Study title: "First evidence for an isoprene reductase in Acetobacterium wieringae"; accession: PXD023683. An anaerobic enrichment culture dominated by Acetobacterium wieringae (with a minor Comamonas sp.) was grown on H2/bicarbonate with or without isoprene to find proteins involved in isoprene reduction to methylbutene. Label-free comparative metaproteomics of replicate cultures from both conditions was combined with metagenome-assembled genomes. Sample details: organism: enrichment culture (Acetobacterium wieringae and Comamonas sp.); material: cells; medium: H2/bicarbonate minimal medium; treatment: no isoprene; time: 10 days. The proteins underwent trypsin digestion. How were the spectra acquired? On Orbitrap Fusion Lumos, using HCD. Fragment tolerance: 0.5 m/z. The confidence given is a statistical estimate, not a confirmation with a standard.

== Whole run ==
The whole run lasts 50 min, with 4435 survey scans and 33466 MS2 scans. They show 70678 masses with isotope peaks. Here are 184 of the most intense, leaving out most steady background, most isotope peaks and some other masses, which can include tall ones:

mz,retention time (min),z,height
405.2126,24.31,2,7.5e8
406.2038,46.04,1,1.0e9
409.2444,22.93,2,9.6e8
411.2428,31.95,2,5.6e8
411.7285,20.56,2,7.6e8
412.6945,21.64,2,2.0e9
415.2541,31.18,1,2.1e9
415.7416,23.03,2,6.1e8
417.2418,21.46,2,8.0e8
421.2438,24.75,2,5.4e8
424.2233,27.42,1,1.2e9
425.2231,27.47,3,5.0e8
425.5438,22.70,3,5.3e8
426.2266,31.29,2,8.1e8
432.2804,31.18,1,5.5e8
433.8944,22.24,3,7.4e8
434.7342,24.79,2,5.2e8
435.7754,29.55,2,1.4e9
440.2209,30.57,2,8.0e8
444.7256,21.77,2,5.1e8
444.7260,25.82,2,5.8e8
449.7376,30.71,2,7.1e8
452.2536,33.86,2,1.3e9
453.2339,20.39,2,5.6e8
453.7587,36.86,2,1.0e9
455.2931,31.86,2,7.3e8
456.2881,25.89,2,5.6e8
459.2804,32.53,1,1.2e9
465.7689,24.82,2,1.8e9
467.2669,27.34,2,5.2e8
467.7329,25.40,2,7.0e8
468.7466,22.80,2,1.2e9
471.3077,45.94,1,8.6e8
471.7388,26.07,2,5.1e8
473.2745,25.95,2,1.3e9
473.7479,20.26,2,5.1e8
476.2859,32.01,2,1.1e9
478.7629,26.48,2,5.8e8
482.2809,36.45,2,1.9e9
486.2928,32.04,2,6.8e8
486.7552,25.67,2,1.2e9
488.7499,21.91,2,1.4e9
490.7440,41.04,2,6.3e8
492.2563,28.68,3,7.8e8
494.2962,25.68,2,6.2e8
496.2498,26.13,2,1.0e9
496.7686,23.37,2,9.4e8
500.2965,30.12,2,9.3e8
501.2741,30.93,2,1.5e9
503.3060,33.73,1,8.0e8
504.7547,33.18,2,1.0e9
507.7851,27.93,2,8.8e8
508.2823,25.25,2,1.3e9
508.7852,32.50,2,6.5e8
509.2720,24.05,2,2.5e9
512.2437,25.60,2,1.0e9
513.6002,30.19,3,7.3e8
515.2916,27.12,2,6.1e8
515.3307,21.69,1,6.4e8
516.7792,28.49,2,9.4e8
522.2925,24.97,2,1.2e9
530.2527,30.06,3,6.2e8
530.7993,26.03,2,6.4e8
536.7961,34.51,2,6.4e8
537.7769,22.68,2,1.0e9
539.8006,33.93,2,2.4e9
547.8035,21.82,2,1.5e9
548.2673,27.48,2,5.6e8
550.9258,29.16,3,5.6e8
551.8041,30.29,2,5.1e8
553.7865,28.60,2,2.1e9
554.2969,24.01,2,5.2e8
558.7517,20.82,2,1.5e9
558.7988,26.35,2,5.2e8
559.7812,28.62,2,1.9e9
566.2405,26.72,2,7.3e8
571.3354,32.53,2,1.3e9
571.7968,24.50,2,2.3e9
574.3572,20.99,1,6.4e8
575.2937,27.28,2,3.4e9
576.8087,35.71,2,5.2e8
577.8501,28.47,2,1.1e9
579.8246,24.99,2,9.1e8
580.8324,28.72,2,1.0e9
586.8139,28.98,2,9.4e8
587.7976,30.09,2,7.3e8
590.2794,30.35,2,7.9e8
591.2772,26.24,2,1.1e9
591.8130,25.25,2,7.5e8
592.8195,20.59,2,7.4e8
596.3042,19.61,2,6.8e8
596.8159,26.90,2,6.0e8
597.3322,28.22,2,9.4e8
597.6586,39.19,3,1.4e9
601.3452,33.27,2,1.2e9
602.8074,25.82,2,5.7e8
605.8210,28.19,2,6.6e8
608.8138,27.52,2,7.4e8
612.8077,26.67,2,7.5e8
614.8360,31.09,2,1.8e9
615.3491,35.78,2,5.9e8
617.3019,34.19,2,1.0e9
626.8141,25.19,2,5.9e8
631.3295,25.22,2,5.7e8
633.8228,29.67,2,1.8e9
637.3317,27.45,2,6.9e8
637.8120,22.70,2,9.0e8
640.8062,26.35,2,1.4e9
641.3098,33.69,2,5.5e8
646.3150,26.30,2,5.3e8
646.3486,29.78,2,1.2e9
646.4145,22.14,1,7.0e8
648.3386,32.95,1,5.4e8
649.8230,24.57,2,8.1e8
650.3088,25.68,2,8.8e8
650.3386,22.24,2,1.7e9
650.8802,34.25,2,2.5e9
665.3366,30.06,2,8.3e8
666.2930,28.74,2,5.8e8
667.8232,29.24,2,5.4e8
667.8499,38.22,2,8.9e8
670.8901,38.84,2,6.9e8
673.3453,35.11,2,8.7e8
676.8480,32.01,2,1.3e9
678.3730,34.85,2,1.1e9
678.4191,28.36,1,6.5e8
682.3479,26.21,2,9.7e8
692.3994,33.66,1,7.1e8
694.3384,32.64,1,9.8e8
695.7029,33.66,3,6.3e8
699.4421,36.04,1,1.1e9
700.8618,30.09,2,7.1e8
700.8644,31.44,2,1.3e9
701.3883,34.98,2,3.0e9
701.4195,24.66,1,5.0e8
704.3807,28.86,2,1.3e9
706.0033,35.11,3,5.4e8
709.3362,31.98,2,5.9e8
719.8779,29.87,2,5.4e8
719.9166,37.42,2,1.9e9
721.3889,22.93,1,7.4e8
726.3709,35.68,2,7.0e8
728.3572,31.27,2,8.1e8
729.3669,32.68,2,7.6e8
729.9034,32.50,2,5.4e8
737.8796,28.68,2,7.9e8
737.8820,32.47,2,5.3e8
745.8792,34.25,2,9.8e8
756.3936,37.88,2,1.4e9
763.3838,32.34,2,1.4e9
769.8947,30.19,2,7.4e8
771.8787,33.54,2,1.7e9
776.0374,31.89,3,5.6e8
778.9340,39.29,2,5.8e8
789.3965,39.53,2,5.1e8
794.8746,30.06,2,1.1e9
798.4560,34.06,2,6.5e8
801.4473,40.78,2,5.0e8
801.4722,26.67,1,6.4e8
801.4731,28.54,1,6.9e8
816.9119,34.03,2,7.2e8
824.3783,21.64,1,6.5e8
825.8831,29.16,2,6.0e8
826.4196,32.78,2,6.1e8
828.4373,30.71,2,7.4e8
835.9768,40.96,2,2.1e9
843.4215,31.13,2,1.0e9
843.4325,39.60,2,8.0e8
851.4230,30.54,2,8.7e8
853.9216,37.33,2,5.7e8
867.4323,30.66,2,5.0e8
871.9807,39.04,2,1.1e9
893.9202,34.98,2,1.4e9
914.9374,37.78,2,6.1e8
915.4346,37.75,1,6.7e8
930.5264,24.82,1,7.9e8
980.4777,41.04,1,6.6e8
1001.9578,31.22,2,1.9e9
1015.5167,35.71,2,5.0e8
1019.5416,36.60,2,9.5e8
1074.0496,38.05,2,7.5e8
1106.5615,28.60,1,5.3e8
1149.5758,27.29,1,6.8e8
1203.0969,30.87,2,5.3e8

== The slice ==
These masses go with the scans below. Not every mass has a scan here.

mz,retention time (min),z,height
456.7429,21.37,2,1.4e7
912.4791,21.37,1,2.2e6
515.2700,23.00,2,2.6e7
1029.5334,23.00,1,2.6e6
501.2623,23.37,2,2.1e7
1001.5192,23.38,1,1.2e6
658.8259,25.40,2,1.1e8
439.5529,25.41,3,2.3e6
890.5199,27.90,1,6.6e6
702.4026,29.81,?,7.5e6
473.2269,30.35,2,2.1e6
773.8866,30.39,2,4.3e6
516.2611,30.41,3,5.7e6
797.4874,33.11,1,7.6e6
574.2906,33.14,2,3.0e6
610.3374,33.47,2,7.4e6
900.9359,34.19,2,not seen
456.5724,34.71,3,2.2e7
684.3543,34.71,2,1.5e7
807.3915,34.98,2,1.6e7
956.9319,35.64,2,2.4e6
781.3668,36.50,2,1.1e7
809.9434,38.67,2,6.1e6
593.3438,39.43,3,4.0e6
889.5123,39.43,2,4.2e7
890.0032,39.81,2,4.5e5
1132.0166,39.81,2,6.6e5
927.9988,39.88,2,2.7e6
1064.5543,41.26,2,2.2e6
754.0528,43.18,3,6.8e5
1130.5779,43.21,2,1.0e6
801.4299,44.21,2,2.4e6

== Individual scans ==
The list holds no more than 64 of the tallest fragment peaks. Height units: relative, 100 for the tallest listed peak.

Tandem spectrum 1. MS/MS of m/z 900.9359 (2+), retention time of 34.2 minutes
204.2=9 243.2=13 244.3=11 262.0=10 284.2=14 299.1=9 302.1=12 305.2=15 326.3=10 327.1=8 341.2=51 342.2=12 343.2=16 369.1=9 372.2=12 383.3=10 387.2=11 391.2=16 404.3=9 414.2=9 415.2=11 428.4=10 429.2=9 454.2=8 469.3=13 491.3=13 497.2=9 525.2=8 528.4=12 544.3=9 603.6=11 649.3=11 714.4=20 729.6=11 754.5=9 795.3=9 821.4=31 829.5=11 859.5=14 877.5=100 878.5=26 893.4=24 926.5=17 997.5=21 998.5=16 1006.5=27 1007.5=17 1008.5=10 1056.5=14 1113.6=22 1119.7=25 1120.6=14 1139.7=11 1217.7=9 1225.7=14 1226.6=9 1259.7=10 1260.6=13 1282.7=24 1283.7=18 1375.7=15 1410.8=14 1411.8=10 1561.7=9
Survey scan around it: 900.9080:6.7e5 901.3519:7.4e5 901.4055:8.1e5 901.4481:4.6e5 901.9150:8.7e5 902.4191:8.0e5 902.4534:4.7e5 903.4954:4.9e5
Fragment assignments:
341.2	y3
997.5	y11
926.5	y10
998.5	y11 iso1
1225.7	y13
243.2	b2
469.3	y5
372.2	b3
1217.7	b12
1226.6	y13 iso1
754.5	y8
Putative peptide: LEEGFDIAGN[Deamidated]AVDGAPPK - 90%

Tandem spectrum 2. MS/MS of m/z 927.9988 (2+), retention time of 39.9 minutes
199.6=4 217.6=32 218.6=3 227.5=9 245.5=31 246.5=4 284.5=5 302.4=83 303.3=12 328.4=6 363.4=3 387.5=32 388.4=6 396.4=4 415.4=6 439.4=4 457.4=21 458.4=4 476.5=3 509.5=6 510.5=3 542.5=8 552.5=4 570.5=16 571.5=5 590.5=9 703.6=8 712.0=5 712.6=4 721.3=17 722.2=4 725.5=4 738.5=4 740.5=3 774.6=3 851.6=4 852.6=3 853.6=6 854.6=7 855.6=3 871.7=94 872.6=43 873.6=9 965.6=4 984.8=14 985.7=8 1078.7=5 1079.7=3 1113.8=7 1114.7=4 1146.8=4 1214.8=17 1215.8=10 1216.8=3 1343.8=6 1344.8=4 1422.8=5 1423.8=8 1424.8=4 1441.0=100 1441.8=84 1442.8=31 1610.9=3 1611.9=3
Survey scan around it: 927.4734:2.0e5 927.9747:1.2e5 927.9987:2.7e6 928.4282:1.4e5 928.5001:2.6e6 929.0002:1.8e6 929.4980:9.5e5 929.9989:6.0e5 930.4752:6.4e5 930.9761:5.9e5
Fragment assignments:
1441.0	y13
871.7	y8
1441.8	y13 iso1
302.4	b3
872.6	y8 iso1
387.5	a4
245.5	b2
721.3	y13++
1214.8	y11
984.8	y9
1215.8	y11 iso1
590.5	y5
703.6	y6
985.7	y9 iso1
1113.8	y10
415.4	b4
1343.8	y12
1422.8	y13-H2O
1114.7	y10 iso1
1344.8	y12 iso1
725.5	b7-NH3
363.4	y3
1611.9	y15 iso1
476.5	y4
1610.9	y15
774.6	y7
Putative peptide: MIGIPETEIPALNLSEK - 99%

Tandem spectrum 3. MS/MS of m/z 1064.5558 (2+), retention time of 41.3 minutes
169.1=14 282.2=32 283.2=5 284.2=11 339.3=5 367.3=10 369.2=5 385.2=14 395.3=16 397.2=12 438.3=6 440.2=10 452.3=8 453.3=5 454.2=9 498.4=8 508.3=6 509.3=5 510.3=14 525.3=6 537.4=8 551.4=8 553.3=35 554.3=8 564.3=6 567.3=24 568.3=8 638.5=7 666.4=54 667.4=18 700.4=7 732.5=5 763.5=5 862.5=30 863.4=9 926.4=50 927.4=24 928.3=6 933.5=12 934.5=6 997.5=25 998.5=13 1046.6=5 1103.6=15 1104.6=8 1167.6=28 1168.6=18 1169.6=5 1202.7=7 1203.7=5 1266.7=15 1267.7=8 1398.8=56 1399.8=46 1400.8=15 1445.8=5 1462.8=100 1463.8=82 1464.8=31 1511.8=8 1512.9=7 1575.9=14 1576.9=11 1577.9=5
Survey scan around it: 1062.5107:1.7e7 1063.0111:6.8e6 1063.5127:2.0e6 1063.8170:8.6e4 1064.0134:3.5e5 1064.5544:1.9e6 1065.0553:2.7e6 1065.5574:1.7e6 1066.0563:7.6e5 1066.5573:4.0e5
Fragment assignments: nothing assigned
Putative peptide: no peptide assigned

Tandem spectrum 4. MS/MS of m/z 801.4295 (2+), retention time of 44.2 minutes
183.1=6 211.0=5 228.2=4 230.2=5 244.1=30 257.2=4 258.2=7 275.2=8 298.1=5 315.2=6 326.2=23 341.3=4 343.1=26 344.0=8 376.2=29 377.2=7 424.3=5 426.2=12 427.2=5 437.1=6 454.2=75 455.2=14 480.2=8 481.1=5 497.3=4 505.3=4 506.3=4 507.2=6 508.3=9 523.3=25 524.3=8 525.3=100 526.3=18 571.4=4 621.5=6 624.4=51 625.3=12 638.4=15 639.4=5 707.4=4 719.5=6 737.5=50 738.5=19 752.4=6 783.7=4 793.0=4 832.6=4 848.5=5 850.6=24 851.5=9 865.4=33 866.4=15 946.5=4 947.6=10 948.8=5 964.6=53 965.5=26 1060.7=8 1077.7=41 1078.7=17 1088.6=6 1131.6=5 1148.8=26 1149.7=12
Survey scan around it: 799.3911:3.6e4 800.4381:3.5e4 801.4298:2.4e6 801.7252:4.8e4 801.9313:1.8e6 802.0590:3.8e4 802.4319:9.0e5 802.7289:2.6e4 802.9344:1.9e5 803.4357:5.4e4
Fragment assignments:
525.3	b5
454.2	b4
964.6	y8
624.4	y5
737.5	y6
1077.7	y9
865.4	b8
376.2	y3
1148.8	y10
965.5	y8 iso1
523.3	y4
850.6	y7
326.2	b3
738.5	y6 iso1
526.3	b5 iso1
1078.7	y9 iso1
638.4	b6
866.4	b8 iso1
455.2	b4 iso1
625.3	y5 iso1
426.2	a4 or y7++
1149.7	y10 iso1
947.6	y8-NH3
508.3	b5-NH3
851.5	y7 iso1
1060.7	y9-NH3
524.3	y4 iso1
275.2	y2
258.2	y2-NH3
377.2	y3 iso1
507.2	b5-H2O
437.1	b4-NH3
752.4	b7
183.1	a2
719.5	y6-H2O
848.5	b8-NH3
298.1	a3
639.4	b6 iso1
211.0	b2
948.8	y8-NH3 iso1
497.3	a5
506.3	y4-NH3
505.3	y4-H2O
946.5	y8-H2O
832.6	y7-H2O
257.2	y2-H2O
Putative peptide: [Gln->pyro-Glu]-QVDQALNILTFTQK - 99%

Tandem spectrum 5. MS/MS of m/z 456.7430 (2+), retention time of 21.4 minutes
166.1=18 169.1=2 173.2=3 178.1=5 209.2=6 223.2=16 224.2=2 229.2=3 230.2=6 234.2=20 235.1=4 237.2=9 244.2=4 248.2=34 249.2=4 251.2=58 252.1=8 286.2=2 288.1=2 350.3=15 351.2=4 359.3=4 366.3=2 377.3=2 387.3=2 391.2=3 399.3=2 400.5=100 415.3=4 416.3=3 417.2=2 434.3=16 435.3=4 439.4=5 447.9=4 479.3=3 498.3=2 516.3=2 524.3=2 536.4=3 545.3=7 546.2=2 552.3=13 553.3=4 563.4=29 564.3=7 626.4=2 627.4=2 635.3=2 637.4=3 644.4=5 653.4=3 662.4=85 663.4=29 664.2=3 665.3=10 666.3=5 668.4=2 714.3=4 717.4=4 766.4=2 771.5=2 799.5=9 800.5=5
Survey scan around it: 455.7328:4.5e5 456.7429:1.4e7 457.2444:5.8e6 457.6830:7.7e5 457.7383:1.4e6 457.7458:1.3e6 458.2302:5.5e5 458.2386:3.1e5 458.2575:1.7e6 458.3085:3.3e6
Fragment assignments:
400.5	y7++
662.4	y6
251.2	b2
248.2	y2
663.4	y6 iso1
563.4	y5
234.2	b2-NH3
434.3	y4
223.2	a2
350.3	b3
665.3	b6
799.5	y7
564.3	y5 iso1
545.3	y5-H2O
230.2	y2-H2O
800.5	y7 iso1
644.4	y6-H2O
666.3	b6 iso1
351.2	b3 iso1
435.3	y4 iso1
359.3	y3-H2O
637.4	a6
536.4	b5
479.3	b4
766.4	b7
377.3	y3
Putative peptide: LHVEGETK - 99%

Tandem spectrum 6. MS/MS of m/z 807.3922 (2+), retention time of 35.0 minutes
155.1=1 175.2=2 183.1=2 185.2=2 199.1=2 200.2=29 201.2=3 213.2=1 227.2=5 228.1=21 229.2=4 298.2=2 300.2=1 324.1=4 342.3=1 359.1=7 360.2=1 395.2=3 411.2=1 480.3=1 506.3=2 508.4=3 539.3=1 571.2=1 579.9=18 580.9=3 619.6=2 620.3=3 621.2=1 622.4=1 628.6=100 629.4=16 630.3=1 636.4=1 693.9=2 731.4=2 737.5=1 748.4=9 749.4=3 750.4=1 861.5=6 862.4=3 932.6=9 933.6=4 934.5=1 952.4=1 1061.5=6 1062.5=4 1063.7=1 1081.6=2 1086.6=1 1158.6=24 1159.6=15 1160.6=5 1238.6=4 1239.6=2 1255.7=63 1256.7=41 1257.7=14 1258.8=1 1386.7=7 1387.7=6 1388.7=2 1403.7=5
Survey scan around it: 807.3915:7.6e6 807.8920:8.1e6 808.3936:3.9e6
Fragment assignments:
628.6	y11++
1255.7	y11
1256.7	y11 iso1
200.2	a2
1158.6	y10
228.1	b2
579.9	y10++
1159.6	y10 iso1
932.6	y8
748.4	y6
359.1	b3
1386.7	y12
1061.5	y9
1387.7	y12 iso1
861.5	y7
933.6	y8 iso1
1238.6	y11-NH3
1062.5	y9 iso1
749.4	y6 iso1
620.3	y5
862.4	y7 iso1
506.3	y4
1239.6	y11-NH3 iso1
175.2	y1
360.2	b3 iso1
621.2	y5 iso1
Putative peptide: NIMPPEAIQNAMER - 99%

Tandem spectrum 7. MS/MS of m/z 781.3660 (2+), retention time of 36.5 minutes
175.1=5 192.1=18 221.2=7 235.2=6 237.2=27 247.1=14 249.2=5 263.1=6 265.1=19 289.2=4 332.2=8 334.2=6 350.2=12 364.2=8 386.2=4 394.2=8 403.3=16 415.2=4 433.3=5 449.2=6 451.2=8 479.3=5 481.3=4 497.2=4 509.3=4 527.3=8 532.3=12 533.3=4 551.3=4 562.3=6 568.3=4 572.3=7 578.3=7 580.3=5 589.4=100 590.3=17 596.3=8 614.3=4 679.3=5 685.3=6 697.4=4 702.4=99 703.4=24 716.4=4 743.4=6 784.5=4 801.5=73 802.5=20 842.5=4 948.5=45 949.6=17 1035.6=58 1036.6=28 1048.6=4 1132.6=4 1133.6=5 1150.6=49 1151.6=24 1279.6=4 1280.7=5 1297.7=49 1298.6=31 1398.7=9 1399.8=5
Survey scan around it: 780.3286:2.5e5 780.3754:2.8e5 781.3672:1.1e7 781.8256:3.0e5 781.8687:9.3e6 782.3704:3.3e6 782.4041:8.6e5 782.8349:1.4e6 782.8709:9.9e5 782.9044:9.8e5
Fragment assignments:
589.4	y5
702.4	y6
801.5	y7
1035.6	y9
1297.7	y11
1150.6	y10
948.5	y8
1298.6	y11 iso1
1036.6	y9 iso1
237.2	a2
703.4	y6 iso1
1151.6	y10 iso1
802.5	y7 iso1
265.1	b2
590.3	y5 iso1
949.6	y8 iso1
403.3	y3
247.1	b2-H2O
532.3	y4
1398.7	y12
394.2	b3-H2O
596.3	b5-H2O
527.3	b4
572.3	y5-NH3
743.4	b6-H2O
685.3	y6-NH3
175.1	y1
1399.8	y12 iso1
1280.7	y11-NH3
1133.6	y10-NH3
614.3	b5
842.5	b7-H2O
1279.6	y11-H2O
1132.6	y10-H2O
386.2	y3-NH3
533.3	y4 iso1
289.2	y2
784.5	y7-NH3
Putative peptide: YTFDSFVIGENNR - 99%

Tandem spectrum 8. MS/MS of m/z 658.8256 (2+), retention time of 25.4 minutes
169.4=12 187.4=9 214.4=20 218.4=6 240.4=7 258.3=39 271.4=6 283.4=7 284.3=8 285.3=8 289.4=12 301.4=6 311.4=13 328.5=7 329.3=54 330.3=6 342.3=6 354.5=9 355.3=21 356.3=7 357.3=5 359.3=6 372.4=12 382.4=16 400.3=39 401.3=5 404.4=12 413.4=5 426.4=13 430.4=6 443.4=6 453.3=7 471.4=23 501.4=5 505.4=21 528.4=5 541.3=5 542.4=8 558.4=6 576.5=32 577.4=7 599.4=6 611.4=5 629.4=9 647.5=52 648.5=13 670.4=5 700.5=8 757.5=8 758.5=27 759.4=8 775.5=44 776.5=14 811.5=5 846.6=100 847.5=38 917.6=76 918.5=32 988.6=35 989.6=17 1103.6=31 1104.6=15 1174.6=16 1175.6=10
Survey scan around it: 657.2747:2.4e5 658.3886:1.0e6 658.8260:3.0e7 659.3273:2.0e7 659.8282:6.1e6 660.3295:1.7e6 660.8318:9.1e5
Fragment assignments:
846.6	y9
917.6	y10
329.3	b4
647.5	y7
775.5	y8
400.3	b5
847.5	y9 iso1
988.6	y11
918.5	y10 iso1
576.5	y6
1103.6	y12
758.5	y8-NH3
471.4	b6
505.4	y5
214.4	b3
989.6	y11 iso1
382.4	b5-H2O
1174.6	y13
1104.6	y12 iso1
776.5	y8 iso1
311.4	b4-H2O
648.5	y7 iso1
404.4	y4
289.4	y3
372.4	a5
1175.6	y13 iso1
629.4	y7-H2O
759.4	y8-NH3 iso1
542.4	b7
757.5	y8-H2O
577.4	y6 iso1
453.3	b6-H2O
218.4	y2
271.4	y3-H2O
443.4	a6
558.4	y6-H2O
301.4	a4
401.3	b5 iso1
670.4	b8
Putative peptide: AAADAAAQAATDAAK - 99%

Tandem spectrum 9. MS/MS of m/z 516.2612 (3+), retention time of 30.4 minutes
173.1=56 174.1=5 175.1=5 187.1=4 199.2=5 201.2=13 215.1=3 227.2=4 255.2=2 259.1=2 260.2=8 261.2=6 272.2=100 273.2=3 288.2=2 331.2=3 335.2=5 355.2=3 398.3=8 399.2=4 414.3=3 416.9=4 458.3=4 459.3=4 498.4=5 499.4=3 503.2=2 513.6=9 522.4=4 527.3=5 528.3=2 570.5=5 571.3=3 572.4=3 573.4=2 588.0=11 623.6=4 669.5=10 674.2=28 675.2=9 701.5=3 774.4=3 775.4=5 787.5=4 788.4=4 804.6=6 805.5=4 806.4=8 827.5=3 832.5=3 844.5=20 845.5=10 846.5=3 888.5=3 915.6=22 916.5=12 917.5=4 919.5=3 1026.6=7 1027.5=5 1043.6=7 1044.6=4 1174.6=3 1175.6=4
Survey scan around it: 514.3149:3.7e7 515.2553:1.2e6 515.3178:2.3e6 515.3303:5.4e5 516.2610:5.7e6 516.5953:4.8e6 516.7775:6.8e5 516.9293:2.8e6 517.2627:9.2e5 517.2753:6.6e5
Fragment assignments:
173.1	a2
674.2	y12++ or y5
915.6	y8
844.5	y7
201.2	b2
916.5	y8 iso1
588.0	y10++
845.5	y7 iso1
513.6	y9-H2O++ or y9-NH3++
398.3	y3
1026.6	y9-NH3
1043.6	y9
527.3	y4
1027.5	y9-NH3 iso1
787.5	y6
522.4	y9++
623.6	y11++
1044.6	y9 iso1
458.3	y8++
1174.6	y10
355.2	b4-H2O
827.5	y7-NH3
528.3	y4 iso1
Putative peptide: TVTAMQAGIFEHNK - 99%

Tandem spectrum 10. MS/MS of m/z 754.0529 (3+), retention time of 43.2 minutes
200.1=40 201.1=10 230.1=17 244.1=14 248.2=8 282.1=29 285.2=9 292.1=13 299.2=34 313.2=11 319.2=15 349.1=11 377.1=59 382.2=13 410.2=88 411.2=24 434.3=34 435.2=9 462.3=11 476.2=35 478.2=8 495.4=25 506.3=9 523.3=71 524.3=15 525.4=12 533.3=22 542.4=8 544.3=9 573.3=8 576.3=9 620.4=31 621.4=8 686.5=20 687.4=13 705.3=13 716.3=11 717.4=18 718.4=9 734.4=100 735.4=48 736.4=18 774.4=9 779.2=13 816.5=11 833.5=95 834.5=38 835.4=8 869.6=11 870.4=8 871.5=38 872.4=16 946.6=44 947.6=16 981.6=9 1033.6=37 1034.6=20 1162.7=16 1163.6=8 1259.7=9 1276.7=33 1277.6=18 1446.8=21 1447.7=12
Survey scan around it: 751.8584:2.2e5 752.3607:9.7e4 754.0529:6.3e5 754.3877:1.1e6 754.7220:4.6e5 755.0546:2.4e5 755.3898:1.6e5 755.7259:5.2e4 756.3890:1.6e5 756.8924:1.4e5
Fragment assignments:
734.4	y7
833.5	y8
410.2	b4
523.3	b5
735.4	y7 iso1
946.6	y9
834.5	y8 iso1
871.5	b8
1033.6	y10
434.3	y4
1276.7	y12
620.4	y6
282.1	b3
411.2	b4 iso1
533.3	y5
1446.8	y14
686.5	b6 or y13-H2O++
1034.6	y10 iso1
717.4	y7-NH3
1277.6	y12 iso1
230.1	y2-H2O
872.4	b8 iso1
947.6	y9 iso1
1162.7	y11
524.3	b5 iso1
319.2	y3
382.2	a4
1447.7	y14 iso1
869.6	y16++
716.3	y7-H2O
816.5	y8-NH3
718.4	y7-NH3 iso1
435.2	y4 iso1
506.3	b5-NH3
1259.7	y12-NH3
1163.6	y11 iso1
621.4	y6 iso1
248.2	y2
Putative peptide: [Gln->pyro-Glu]-QVAQIYQGINESLVNSVDATK - 99%

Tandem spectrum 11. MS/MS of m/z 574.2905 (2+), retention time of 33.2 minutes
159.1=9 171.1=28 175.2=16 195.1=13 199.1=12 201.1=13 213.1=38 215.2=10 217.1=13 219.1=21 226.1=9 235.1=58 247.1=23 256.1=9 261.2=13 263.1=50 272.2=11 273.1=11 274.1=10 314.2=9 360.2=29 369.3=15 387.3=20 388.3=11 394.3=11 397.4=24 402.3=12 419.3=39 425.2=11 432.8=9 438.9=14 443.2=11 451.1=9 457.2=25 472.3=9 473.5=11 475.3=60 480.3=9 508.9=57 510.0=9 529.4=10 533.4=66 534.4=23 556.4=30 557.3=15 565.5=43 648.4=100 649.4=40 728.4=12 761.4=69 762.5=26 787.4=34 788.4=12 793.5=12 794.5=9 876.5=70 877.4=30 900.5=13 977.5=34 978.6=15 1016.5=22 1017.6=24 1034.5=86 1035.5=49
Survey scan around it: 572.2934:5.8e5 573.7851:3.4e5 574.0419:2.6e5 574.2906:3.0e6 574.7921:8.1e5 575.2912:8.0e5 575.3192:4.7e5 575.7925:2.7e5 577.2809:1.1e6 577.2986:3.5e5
Fragment assignments:
648.4	y5
1034.5	y9
876.5	y7
761.4	y6
533.4	y4
1035.5	y9 iso1
565.5	parent-H2O++
649.4	y5 iso1
419.3	y3
977.5	y8
877.4	y7 iso1
171.1	b2
762.5	y6 iso1
534.4	y4 iso1
1016.5	y9-H2O
387.3	b4
175.2	y1
978.6	y8 iso1
369.3	b4-H2O
438.9	y7++
402.3	y3-NH3
272.2	b3
472.3	a5
Putative peptide: LGTDIDNPFR - 99%

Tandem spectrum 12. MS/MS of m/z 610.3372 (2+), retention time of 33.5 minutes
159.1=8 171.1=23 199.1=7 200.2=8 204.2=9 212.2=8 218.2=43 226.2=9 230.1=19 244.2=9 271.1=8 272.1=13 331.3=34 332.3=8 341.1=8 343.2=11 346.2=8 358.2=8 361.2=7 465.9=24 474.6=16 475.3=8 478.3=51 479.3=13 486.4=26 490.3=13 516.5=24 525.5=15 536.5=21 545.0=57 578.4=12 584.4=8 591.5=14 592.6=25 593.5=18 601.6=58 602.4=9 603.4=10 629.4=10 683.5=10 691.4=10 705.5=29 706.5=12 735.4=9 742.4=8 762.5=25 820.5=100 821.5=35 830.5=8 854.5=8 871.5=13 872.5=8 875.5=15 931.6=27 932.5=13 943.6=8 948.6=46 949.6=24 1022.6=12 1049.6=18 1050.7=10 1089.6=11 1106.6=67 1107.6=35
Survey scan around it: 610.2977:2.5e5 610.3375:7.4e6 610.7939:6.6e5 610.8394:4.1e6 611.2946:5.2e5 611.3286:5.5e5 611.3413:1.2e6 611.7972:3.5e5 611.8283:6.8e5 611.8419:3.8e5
Fragment assignments:
820.5	y7
1106.6	y10
601.6	parent-H2O++
545.0	y10-H2O++
478.3	y4
948.6	y8
218.2	y2
821.5	y7 iso1
1107.6	y10 iso1
331.3	y3
705.5	y6
949.6	y8 iso1
171.1	b2
1049.6	y9
525.5	y9++
591.5	y5
871.5	b8-H2O
272.1	b3
479.3	y4 iso1
706.5	y6 iso1
1089.6	y10-NH3
629.4	b6
1050.7	y9 iso1
244.2	a3
742.4	b7
200.2	y2-H2O
Putative peptide: LGTQDNIFLAK - 99%

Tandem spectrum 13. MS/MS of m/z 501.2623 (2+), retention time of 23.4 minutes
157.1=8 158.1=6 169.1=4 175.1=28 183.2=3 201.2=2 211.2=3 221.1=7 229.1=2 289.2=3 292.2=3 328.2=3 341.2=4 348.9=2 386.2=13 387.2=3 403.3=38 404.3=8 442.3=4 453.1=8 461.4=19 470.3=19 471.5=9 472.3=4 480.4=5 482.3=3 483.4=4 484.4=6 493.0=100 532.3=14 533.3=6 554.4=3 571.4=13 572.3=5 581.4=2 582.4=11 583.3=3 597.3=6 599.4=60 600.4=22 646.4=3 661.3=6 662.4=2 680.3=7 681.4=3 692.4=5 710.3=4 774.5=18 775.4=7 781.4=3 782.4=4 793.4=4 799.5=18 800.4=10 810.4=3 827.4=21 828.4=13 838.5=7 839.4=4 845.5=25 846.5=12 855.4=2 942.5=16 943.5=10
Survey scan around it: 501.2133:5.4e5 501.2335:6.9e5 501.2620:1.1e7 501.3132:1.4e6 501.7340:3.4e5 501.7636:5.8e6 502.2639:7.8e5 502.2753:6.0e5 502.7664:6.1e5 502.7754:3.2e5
Fragment assignments:
599.4	b5
403.3	y3
175.1	y1
845.5	y7
600.4	b5 iso1
827.4	b7
470.3	b4
799.5	a7
774.5	y6
532.3	y4
571.4	a5
386.2	y3-NH3
846.5	y7 iso1
582.4	b5-NH3
157.1	y1-H2O
404.3	y3 iso1
775.4	y6 iso1
661.3	y5
533.3	y4 iso1
341.2	b3
442.3	a4
387.2	y3-NH3 iso1
583.3	b5-NH3 iso1
810.4	b7-NH3
289.2	y2-NH3
211.2	b2-NH3
581.4	b5-H2O
662.4	y5 iso1
Putative peptide: RAIEEPMR - 99%

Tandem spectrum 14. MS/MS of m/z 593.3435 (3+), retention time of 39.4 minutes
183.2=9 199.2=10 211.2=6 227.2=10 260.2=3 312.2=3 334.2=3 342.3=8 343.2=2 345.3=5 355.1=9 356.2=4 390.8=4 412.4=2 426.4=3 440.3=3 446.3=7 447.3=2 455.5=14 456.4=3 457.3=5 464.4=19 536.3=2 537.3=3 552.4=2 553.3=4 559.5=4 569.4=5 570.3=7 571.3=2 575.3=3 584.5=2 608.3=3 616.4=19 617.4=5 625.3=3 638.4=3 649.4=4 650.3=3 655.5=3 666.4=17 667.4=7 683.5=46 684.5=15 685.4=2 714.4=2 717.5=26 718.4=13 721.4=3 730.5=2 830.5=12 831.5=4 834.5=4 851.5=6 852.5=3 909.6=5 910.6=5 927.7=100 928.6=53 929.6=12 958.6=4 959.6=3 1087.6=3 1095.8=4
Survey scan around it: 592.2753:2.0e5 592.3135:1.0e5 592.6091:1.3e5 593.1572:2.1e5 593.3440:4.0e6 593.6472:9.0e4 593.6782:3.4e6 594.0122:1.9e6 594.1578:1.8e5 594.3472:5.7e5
Fragment assignments:
927.7	y9
928.6	y9 iso1
683.5	b6
717.5	y7
616.4	y6
464.4	y9++
666.4	b6-NH3
684.5	b6 iso1
455.5	b4 or y9-H2O++
718.4	y7 iso1
830.5	y8
227.2	b2
199.2	a2
667.4	b6-NH3 iso1
446.3	y4
851.5	b8
909.6	y9-H2O
617.4	y6 iso1
569.4	b5
345.3	y3
1095.8	y11
559.5	y5
831.5	y8 iso1
426.4	b8++
852.5	b8 iso1
312.2	a3
447.3	y4 iso1
Putative peptide: ILLDNNPAPLTGLTGLR - 99%

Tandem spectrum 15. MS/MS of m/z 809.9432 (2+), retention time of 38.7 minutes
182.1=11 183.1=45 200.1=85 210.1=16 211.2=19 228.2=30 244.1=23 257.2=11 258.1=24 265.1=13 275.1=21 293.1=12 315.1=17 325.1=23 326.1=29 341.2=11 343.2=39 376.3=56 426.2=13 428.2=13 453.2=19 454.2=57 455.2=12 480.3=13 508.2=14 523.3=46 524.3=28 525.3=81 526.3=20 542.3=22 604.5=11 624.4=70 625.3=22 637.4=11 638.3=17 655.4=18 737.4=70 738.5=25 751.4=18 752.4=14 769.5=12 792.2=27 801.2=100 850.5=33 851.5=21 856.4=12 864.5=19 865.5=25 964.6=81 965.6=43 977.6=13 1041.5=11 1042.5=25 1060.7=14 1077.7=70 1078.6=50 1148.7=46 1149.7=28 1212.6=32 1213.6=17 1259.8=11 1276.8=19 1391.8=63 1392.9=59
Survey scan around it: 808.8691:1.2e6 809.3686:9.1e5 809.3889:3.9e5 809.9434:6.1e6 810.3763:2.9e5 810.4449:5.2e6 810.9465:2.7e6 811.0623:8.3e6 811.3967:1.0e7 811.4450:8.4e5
Against scan 4, this peptide measures about 17.03 Da heavier. Shared peaks include scan 4's y3, y4, y5, y6, y7, y8, y9 and y10. Moved by the same mass: scan 4's b2 to 228.2, b3 to 343.2, b5 to 542.3, b6 to 655.4, b7 to 769.5.
Fragment assignments:
801.2	parent-H2O++
200.1	a2
964.6	y8
525.3	b5-NH3
1077.7	y9
737.4	y6
624.4	y5
1391.8	y12
1392.9	y12 iso1
454.2	b4-NH3
376.3	y3
1078.6	y9 iso1
523.3	y4
1148.7	y10
965.6	y8 iso1
343.2	b3
850.5	y7
228.2	b2
326.1	b3-NH3
1149.7	y10 iso1
738.5	y6 iso1
865.5	b8-NH3
258.1	y2-NH3
325.1	b3-H2O
625.3	y5 iso1
542.3	b5
275.1	y2
851.5	y7 iso1
526.3	b5-NH3 iso1
211.2	b2-NH3
1276.8	y11
864.5	b8-H2O
453.2	b4-H2O
751.4	b7-H2O
655.4	b6
315.1	a3
638.3	b6-NH3
210.1	b2-H2O
1060.7	y9-NH3
977.6	b9-H2O
455.2	b4-NH3 iso1
769.5	b7
637.4	b6-H2O
1259.8	y11-NH3
257.2	y2-H2O
Putative peptide: QVDQALNILTFTQK - 99%

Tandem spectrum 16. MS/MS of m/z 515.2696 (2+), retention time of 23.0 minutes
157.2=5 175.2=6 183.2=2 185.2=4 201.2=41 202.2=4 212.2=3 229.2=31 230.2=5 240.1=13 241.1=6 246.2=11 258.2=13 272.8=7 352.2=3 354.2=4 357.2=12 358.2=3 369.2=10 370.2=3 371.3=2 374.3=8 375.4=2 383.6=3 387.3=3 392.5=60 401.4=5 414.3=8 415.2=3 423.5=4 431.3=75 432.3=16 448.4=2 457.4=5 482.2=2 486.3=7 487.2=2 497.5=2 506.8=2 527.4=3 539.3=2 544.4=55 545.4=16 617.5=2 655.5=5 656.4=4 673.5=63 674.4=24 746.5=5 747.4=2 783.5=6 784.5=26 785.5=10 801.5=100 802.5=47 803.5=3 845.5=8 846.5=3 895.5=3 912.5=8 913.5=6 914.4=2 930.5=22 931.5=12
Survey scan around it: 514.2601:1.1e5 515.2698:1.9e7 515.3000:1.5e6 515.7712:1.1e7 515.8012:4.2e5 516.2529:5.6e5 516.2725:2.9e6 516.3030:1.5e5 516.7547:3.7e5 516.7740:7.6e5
Fragment assignments:
801.5	y7
431.3	y4
673.5	y6
392.5	y7-H2O++
544.4	y5
802.5	y7 iso1
201.2	a2
229.2	b2
784.5	b7
674.4	y6 iso1
930.5	y8
545.4	y5 iso1
432.3	y4 iso1
931.5	y8 iso1
357.2	b3
246.2	y2
785.5	b7 iso1
912.5	y8-H2O
374.3	y3
414.3	y4-NH3
486.3	b4
272.8	y5++
175.2	y1
783.5	y7-H2O
655.5	y6-H2O
157.2	y1-H2O
358.2	b3 iso1
415.2	y4-NH3 iso1
527.4	y5-NH3
375.4	y3 iso1
487.2	b4 iso1
Putative peptide: VEQELGQAR - 99%

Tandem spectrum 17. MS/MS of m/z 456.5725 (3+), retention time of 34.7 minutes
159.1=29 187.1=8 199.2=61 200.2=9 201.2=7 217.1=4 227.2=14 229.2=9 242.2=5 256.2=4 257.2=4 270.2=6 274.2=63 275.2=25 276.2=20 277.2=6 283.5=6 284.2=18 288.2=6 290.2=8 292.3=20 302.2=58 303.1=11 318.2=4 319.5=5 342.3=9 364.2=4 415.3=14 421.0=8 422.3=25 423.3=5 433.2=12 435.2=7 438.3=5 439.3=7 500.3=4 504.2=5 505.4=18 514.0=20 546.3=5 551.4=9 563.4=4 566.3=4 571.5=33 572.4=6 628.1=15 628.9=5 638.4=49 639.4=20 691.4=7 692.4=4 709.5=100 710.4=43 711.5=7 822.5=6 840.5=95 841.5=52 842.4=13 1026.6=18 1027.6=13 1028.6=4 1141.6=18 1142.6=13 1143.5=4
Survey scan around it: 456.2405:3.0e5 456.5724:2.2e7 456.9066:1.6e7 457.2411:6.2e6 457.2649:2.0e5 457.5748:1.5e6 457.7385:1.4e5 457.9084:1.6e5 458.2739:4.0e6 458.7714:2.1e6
Fragment assignments:
709.5	y6
840.5	y7
199.2	a2
841.5	y7 iso1
638.4	y5
710.4	y6 iso1
571.5	y9++
159.1	imm. W
422.3	y3
275.2	y2
639.4	y5 iso1
514.0	y8++
1026.6	y8
1141.6	y9
628.1	y10++
227.2	b2
1142.6	y9 iso1
1027.6	y8 iso1
551.4	y4
342.3	b3
421.0	y7++
691.4	y6-H2O
822.5	y7-H2O
423.3	y3 iso1
257.2	y2-H2O
500.3	a4
Putative peptide: IIDWMASEFKK - 99%

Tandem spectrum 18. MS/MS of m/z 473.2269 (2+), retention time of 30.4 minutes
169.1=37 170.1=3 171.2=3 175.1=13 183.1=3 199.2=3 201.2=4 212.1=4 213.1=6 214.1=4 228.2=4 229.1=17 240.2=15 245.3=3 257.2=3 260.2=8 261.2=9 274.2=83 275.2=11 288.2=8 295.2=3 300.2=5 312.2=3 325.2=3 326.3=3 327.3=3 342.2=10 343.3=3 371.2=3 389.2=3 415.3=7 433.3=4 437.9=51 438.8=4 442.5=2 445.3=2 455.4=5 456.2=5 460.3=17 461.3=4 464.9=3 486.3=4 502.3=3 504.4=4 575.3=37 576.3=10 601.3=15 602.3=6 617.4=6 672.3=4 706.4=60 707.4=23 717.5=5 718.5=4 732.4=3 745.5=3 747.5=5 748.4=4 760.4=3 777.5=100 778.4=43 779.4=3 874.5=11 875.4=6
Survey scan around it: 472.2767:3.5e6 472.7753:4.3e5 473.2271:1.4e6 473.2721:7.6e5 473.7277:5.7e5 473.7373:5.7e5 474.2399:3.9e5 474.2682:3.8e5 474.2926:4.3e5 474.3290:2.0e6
Fragment assignments:
777.5	y7
274.2	y2
706.4	y6
437.9	y8++
778.4	y7 iso1
169.1	b2
575.3	y5
707.4	y6 iso1
460.3	y4
240.2	b3
175.1	y1
874.5	y8
576.3	y5 iso1
288.2	y5++
875.4	y8 iso1
461.3	y4 iso1
672.3	b7
486.3	b5
371.2	b4
389.2	y3
760.4	y7-NH3
257.2	y2-NH3
Putative peptide: APAMDADVR - 99%

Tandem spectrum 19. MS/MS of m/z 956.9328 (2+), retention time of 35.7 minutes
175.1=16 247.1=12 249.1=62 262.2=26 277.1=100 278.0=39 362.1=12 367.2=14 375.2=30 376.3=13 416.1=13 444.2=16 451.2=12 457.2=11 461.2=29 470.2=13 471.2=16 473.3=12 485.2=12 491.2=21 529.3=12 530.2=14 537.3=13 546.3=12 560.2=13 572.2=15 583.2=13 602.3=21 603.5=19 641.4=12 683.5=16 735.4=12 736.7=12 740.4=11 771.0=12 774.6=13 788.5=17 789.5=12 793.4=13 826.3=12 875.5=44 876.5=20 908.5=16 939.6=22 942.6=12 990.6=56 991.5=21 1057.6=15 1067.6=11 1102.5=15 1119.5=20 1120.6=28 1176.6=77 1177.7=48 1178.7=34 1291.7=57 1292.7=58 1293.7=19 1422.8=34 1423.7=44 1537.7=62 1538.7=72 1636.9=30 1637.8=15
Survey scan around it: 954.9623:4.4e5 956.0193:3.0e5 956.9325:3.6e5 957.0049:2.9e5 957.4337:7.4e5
Fragment assignments:
277.1	b2
1176.6	y11
1538.7	b14
249.1	a2
1537.7	y14
1292.7	y12 iso1
1291.7	y12
990.6	y9
1177.7	y11 iso1
875.5	y8
1422.8	y13
375.2	y3
1636.9	y15
262.2	y2
491.2	b4
991.5	y9 iso1
602.3	y5
1119.5	y10
876.5	y8 iso1
788.5	y7
175.1	y1
471.2	y4-NH3
683.5	y6-H2O
1102.5	y10-NH3
1637.8	y15 iso1
470.2	y4-H2O
473.3	b4-H2O
Putative peptide: FEVDMDGEDSSVNLISR - 99%

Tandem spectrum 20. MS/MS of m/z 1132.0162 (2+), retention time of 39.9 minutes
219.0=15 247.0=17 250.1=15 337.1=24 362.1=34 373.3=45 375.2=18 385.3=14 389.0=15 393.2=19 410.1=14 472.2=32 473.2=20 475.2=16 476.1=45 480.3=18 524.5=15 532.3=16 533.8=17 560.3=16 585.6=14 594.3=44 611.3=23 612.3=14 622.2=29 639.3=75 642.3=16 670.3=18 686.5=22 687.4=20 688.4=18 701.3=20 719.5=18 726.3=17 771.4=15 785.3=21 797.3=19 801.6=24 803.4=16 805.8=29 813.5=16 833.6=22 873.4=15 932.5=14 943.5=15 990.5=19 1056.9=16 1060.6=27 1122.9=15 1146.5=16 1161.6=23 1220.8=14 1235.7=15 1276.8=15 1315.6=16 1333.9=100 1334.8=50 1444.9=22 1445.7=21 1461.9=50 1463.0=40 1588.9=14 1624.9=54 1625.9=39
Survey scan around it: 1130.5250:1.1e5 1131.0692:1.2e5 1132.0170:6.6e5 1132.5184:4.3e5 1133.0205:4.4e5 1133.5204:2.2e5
Fragment assignments:
1333.9	y12
639.3	b5
1624.9	y14
1334.8	y12 iso1
1461.9	y13
476.1	b4
373.3	y3
1463.0	y13 iso1
1625.9	y14 iso1
362.1	b3
472.2	y4
622.2	b5-NH3
1060.6	y9
801.6	y7
611.3	a5
1161.6	y10
686.5	y6
785.3	b6-NH3
247.0	b2
1315.6	y12-H2O
1276.8	y11
219.0	a2
1122.9	parent-H2O++
585.6	y5
932.5	y8
Putative peptide: DMDNYYQGDTQMDTLVLLK - 99%

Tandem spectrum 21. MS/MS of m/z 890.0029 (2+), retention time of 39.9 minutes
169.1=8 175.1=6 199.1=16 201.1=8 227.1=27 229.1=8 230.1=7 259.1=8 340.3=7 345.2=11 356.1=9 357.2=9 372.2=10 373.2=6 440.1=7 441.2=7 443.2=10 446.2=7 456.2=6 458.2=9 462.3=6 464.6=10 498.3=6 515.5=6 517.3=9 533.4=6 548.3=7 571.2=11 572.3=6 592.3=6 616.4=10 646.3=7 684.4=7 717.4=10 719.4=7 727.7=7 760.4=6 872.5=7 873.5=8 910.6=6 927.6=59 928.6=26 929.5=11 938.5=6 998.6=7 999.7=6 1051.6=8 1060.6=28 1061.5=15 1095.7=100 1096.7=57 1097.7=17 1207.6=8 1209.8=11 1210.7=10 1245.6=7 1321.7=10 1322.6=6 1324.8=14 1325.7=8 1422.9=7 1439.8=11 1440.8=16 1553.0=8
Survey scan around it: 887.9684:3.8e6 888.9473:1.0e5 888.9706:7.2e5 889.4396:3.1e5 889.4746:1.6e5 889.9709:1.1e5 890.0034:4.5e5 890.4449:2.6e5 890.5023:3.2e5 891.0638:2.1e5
Compared with scan 14, the neutral mass is about 0.98 Da heavier. Shared peaks include that scan's b2, y3, y4, y6, y7, y9, y9++ and y11.
Fragment assignments:
1095.7	y11
927.6	y9
1096.7	y11 iso1
227.1	b2
928.6	y9 iso1
199.1	a2
1324.8	y13
1439.8	y14
345.2	y3
717.4	y7
464.6	y9++
1210.7	y12
616.4	y6
1325.7	y13 iso1
548.3	y11++
684.4	b6
998.6	y10
446.2	y4
1422.9	y14-NH3
340.3	b3
175.1	y1
910.6	y9-NH3
Putative peptide: ILLDNN[Deamidated]PAPLTGLTGLR - 65% / ILLDN[Deamidated]NPAPLTGLTGLR - 35%

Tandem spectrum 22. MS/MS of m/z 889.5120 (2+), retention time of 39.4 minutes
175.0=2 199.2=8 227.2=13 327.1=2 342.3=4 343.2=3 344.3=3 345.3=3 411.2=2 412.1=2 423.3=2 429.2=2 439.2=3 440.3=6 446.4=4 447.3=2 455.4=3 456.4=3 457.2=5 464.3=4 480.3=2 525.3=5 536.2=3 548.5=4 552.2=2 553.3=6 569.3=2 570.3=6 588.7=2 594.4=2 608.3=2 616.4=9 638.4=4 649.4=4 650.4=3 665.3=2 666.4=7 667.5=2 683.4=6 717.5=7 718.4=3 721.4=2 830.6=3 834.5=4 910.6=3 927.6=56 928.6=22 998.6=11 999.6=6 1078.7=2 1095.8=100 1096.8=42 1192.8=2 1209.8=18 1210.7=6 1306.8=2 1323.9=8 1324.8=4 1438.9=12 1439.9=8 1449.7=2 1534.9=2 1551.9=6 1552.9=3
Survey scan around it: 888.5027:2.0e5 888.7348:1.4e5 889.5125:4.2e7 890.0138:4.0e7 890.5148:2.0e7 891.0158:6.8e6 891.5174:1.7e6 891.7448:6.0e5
The same neutral mass as scan 14, at another charge and at about the same time. Shared peaks include scan 14's y3, y4, y6, y7, y8, y9, y9++ and y11.
Fragment assignments:
1095.8	y11
927.6	y9
1096.8	y11 iso1
928.6	y9 iso1
1209.8	y12
227.2	b2
1438.9	y14
998.6	y10
616.4	y6
199.2	a2
1323.9	y13
1439.9	y14 iso1
717.5	y7
666.4	b6-NH3
683.4	b6
999.6	y10 iso1
1551.9	y15
1210.7	y12 iso1
1324.8	y13 iso1
446.4	y4
548.5	y11++
834.5	b8-NH3
464.3	y9++
455.4	b4
345.3	y3
718.4	y7 iso1
830.6	y8
1552.9	y15 iso1
910.6	y9-NH3
1306.8	y13-NH3
552.2	b5-NH3
1534.9	y15-NH3
667.5	b6-NH3 iso1
1192.8	y12-NH3
1078.7	y11-NH3
175.0	y1
665.3	b6-H2O
Putative peptide: ILLDNNPAPLTGLTGLR - 99%

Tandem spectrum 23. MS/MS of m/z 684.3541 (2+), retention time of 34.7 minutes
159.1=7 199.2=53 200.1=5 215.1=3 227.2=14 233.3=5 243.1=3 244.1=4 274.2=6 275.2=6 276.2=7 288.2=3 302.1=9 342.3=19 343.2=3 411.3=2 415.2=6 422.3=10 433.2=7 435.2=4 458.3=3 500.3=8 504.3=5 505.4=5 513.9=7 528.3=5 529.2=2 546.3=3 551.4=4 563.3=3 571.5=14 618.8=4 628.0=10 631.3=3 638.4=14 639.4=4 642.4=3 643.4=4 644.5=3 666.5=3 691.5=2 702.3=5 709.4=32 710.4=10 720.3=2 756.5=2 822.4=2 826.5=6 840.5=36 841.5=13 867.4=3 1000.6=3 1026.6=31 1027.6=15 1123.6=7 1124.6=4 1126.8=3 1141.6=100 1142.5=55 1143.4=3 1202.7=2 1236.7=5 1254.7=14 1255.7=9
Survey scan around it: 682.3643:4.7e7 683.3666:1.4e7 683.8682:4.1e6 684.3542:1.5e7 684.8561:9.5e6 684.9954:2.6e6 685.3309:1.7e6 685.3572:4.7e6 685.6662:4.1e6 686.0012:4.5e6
The same neutral mass as scan 17, in a different charge state and at about the same time. Shared peaks include that scan's y5, y6, y7, y8, y8++, y9, y9++ and y10++.
Fragment assignments:
1141.6	y9
1142.5	y9 iso1
199.2	a2
840.5	y7
709.4	y6
1026.6	y8
342.3	b3
1027.6	y8 iso1
1254.7	y10
638.4	y5
227.2	b2
571.5	y9++
841.5	y7 iso1
710.4	y6 iso1
628.0	y10++
422.3	y3
1255.7	y10 iso1
500.3	a4
159.1	imm. W
513.9	y8++
1123.6	y9-H2O
275.2	y2
528.3	b4
1236.7	y10-H2O
551.4	y4
639.4	y5 iso1
529.2	b4 iso1
822.4	y7-H2O
691.5	y6-H2O
Putative peptide: IIDWMASEFKK - 99%

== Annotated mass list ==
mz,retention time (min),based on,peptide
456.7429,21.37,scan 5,LHVEGETK
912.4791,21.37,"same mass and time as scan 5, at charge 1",LHVEGETK
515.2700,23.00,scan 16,VEQELGQAR
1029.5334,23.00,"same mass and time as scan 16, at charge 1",VEQELGQAR
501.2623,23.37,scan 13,RAIEEPMR
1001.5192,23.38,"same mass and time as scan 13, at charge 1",RAIEEPMR
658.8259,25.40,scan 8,AAADAAAQAATDAAK
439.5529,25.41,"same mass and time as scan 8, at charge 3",AAADAAAQAATDAAK
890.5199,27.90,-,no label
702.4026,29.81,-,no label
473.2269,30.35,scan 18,APAMDADVR
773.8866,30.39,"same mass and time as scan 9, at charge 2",TVTAMQAGIFEHNK
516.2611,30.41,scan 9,TVTAMQAGIFEHNK
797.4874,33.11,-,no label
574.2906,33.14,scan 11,LGTDIDNPFR
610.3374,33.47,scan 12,LGTQDNIFLAK
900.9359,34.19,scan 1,LEEGFDIAGN[Deamidated]AVDGAPPK
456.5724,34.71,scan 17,IIDWMASEFKK
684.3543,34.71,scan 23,IIDWMASEFKK
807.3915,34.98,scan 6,NIMPPEAIQNAMER
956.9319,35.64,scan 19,FEVDMDGEDSSVNLISR
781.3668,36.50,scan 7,YTFDSFVIGENNR
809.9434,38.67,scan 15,QVDQALNILTFTQK
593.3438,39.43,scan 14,ILLDNNPAPLTGLTGLR
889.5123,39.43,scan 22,ILLDNNPAPLTGLTGLR
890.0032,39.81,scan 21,ILLDNN[Deamidated]PAPLTGLTGLR (site uncertain)
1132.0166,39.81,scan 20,DMDNYYQGDTQMDTLVLLK
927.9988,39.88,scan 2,MIGIPETEIPALNLSEK
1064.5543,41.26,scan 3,no label
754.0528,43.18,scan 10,[Gln->pyro-Glu]-QVAQIYQGINESLVNSVDATK
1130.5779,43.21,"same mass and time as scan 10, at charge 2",[Gln->pyro-Glu]-QVAQIYQGINESLVNSVDATK
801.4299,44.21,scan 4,[Gln->pyro-Glu]-QVDQALNILTFTQK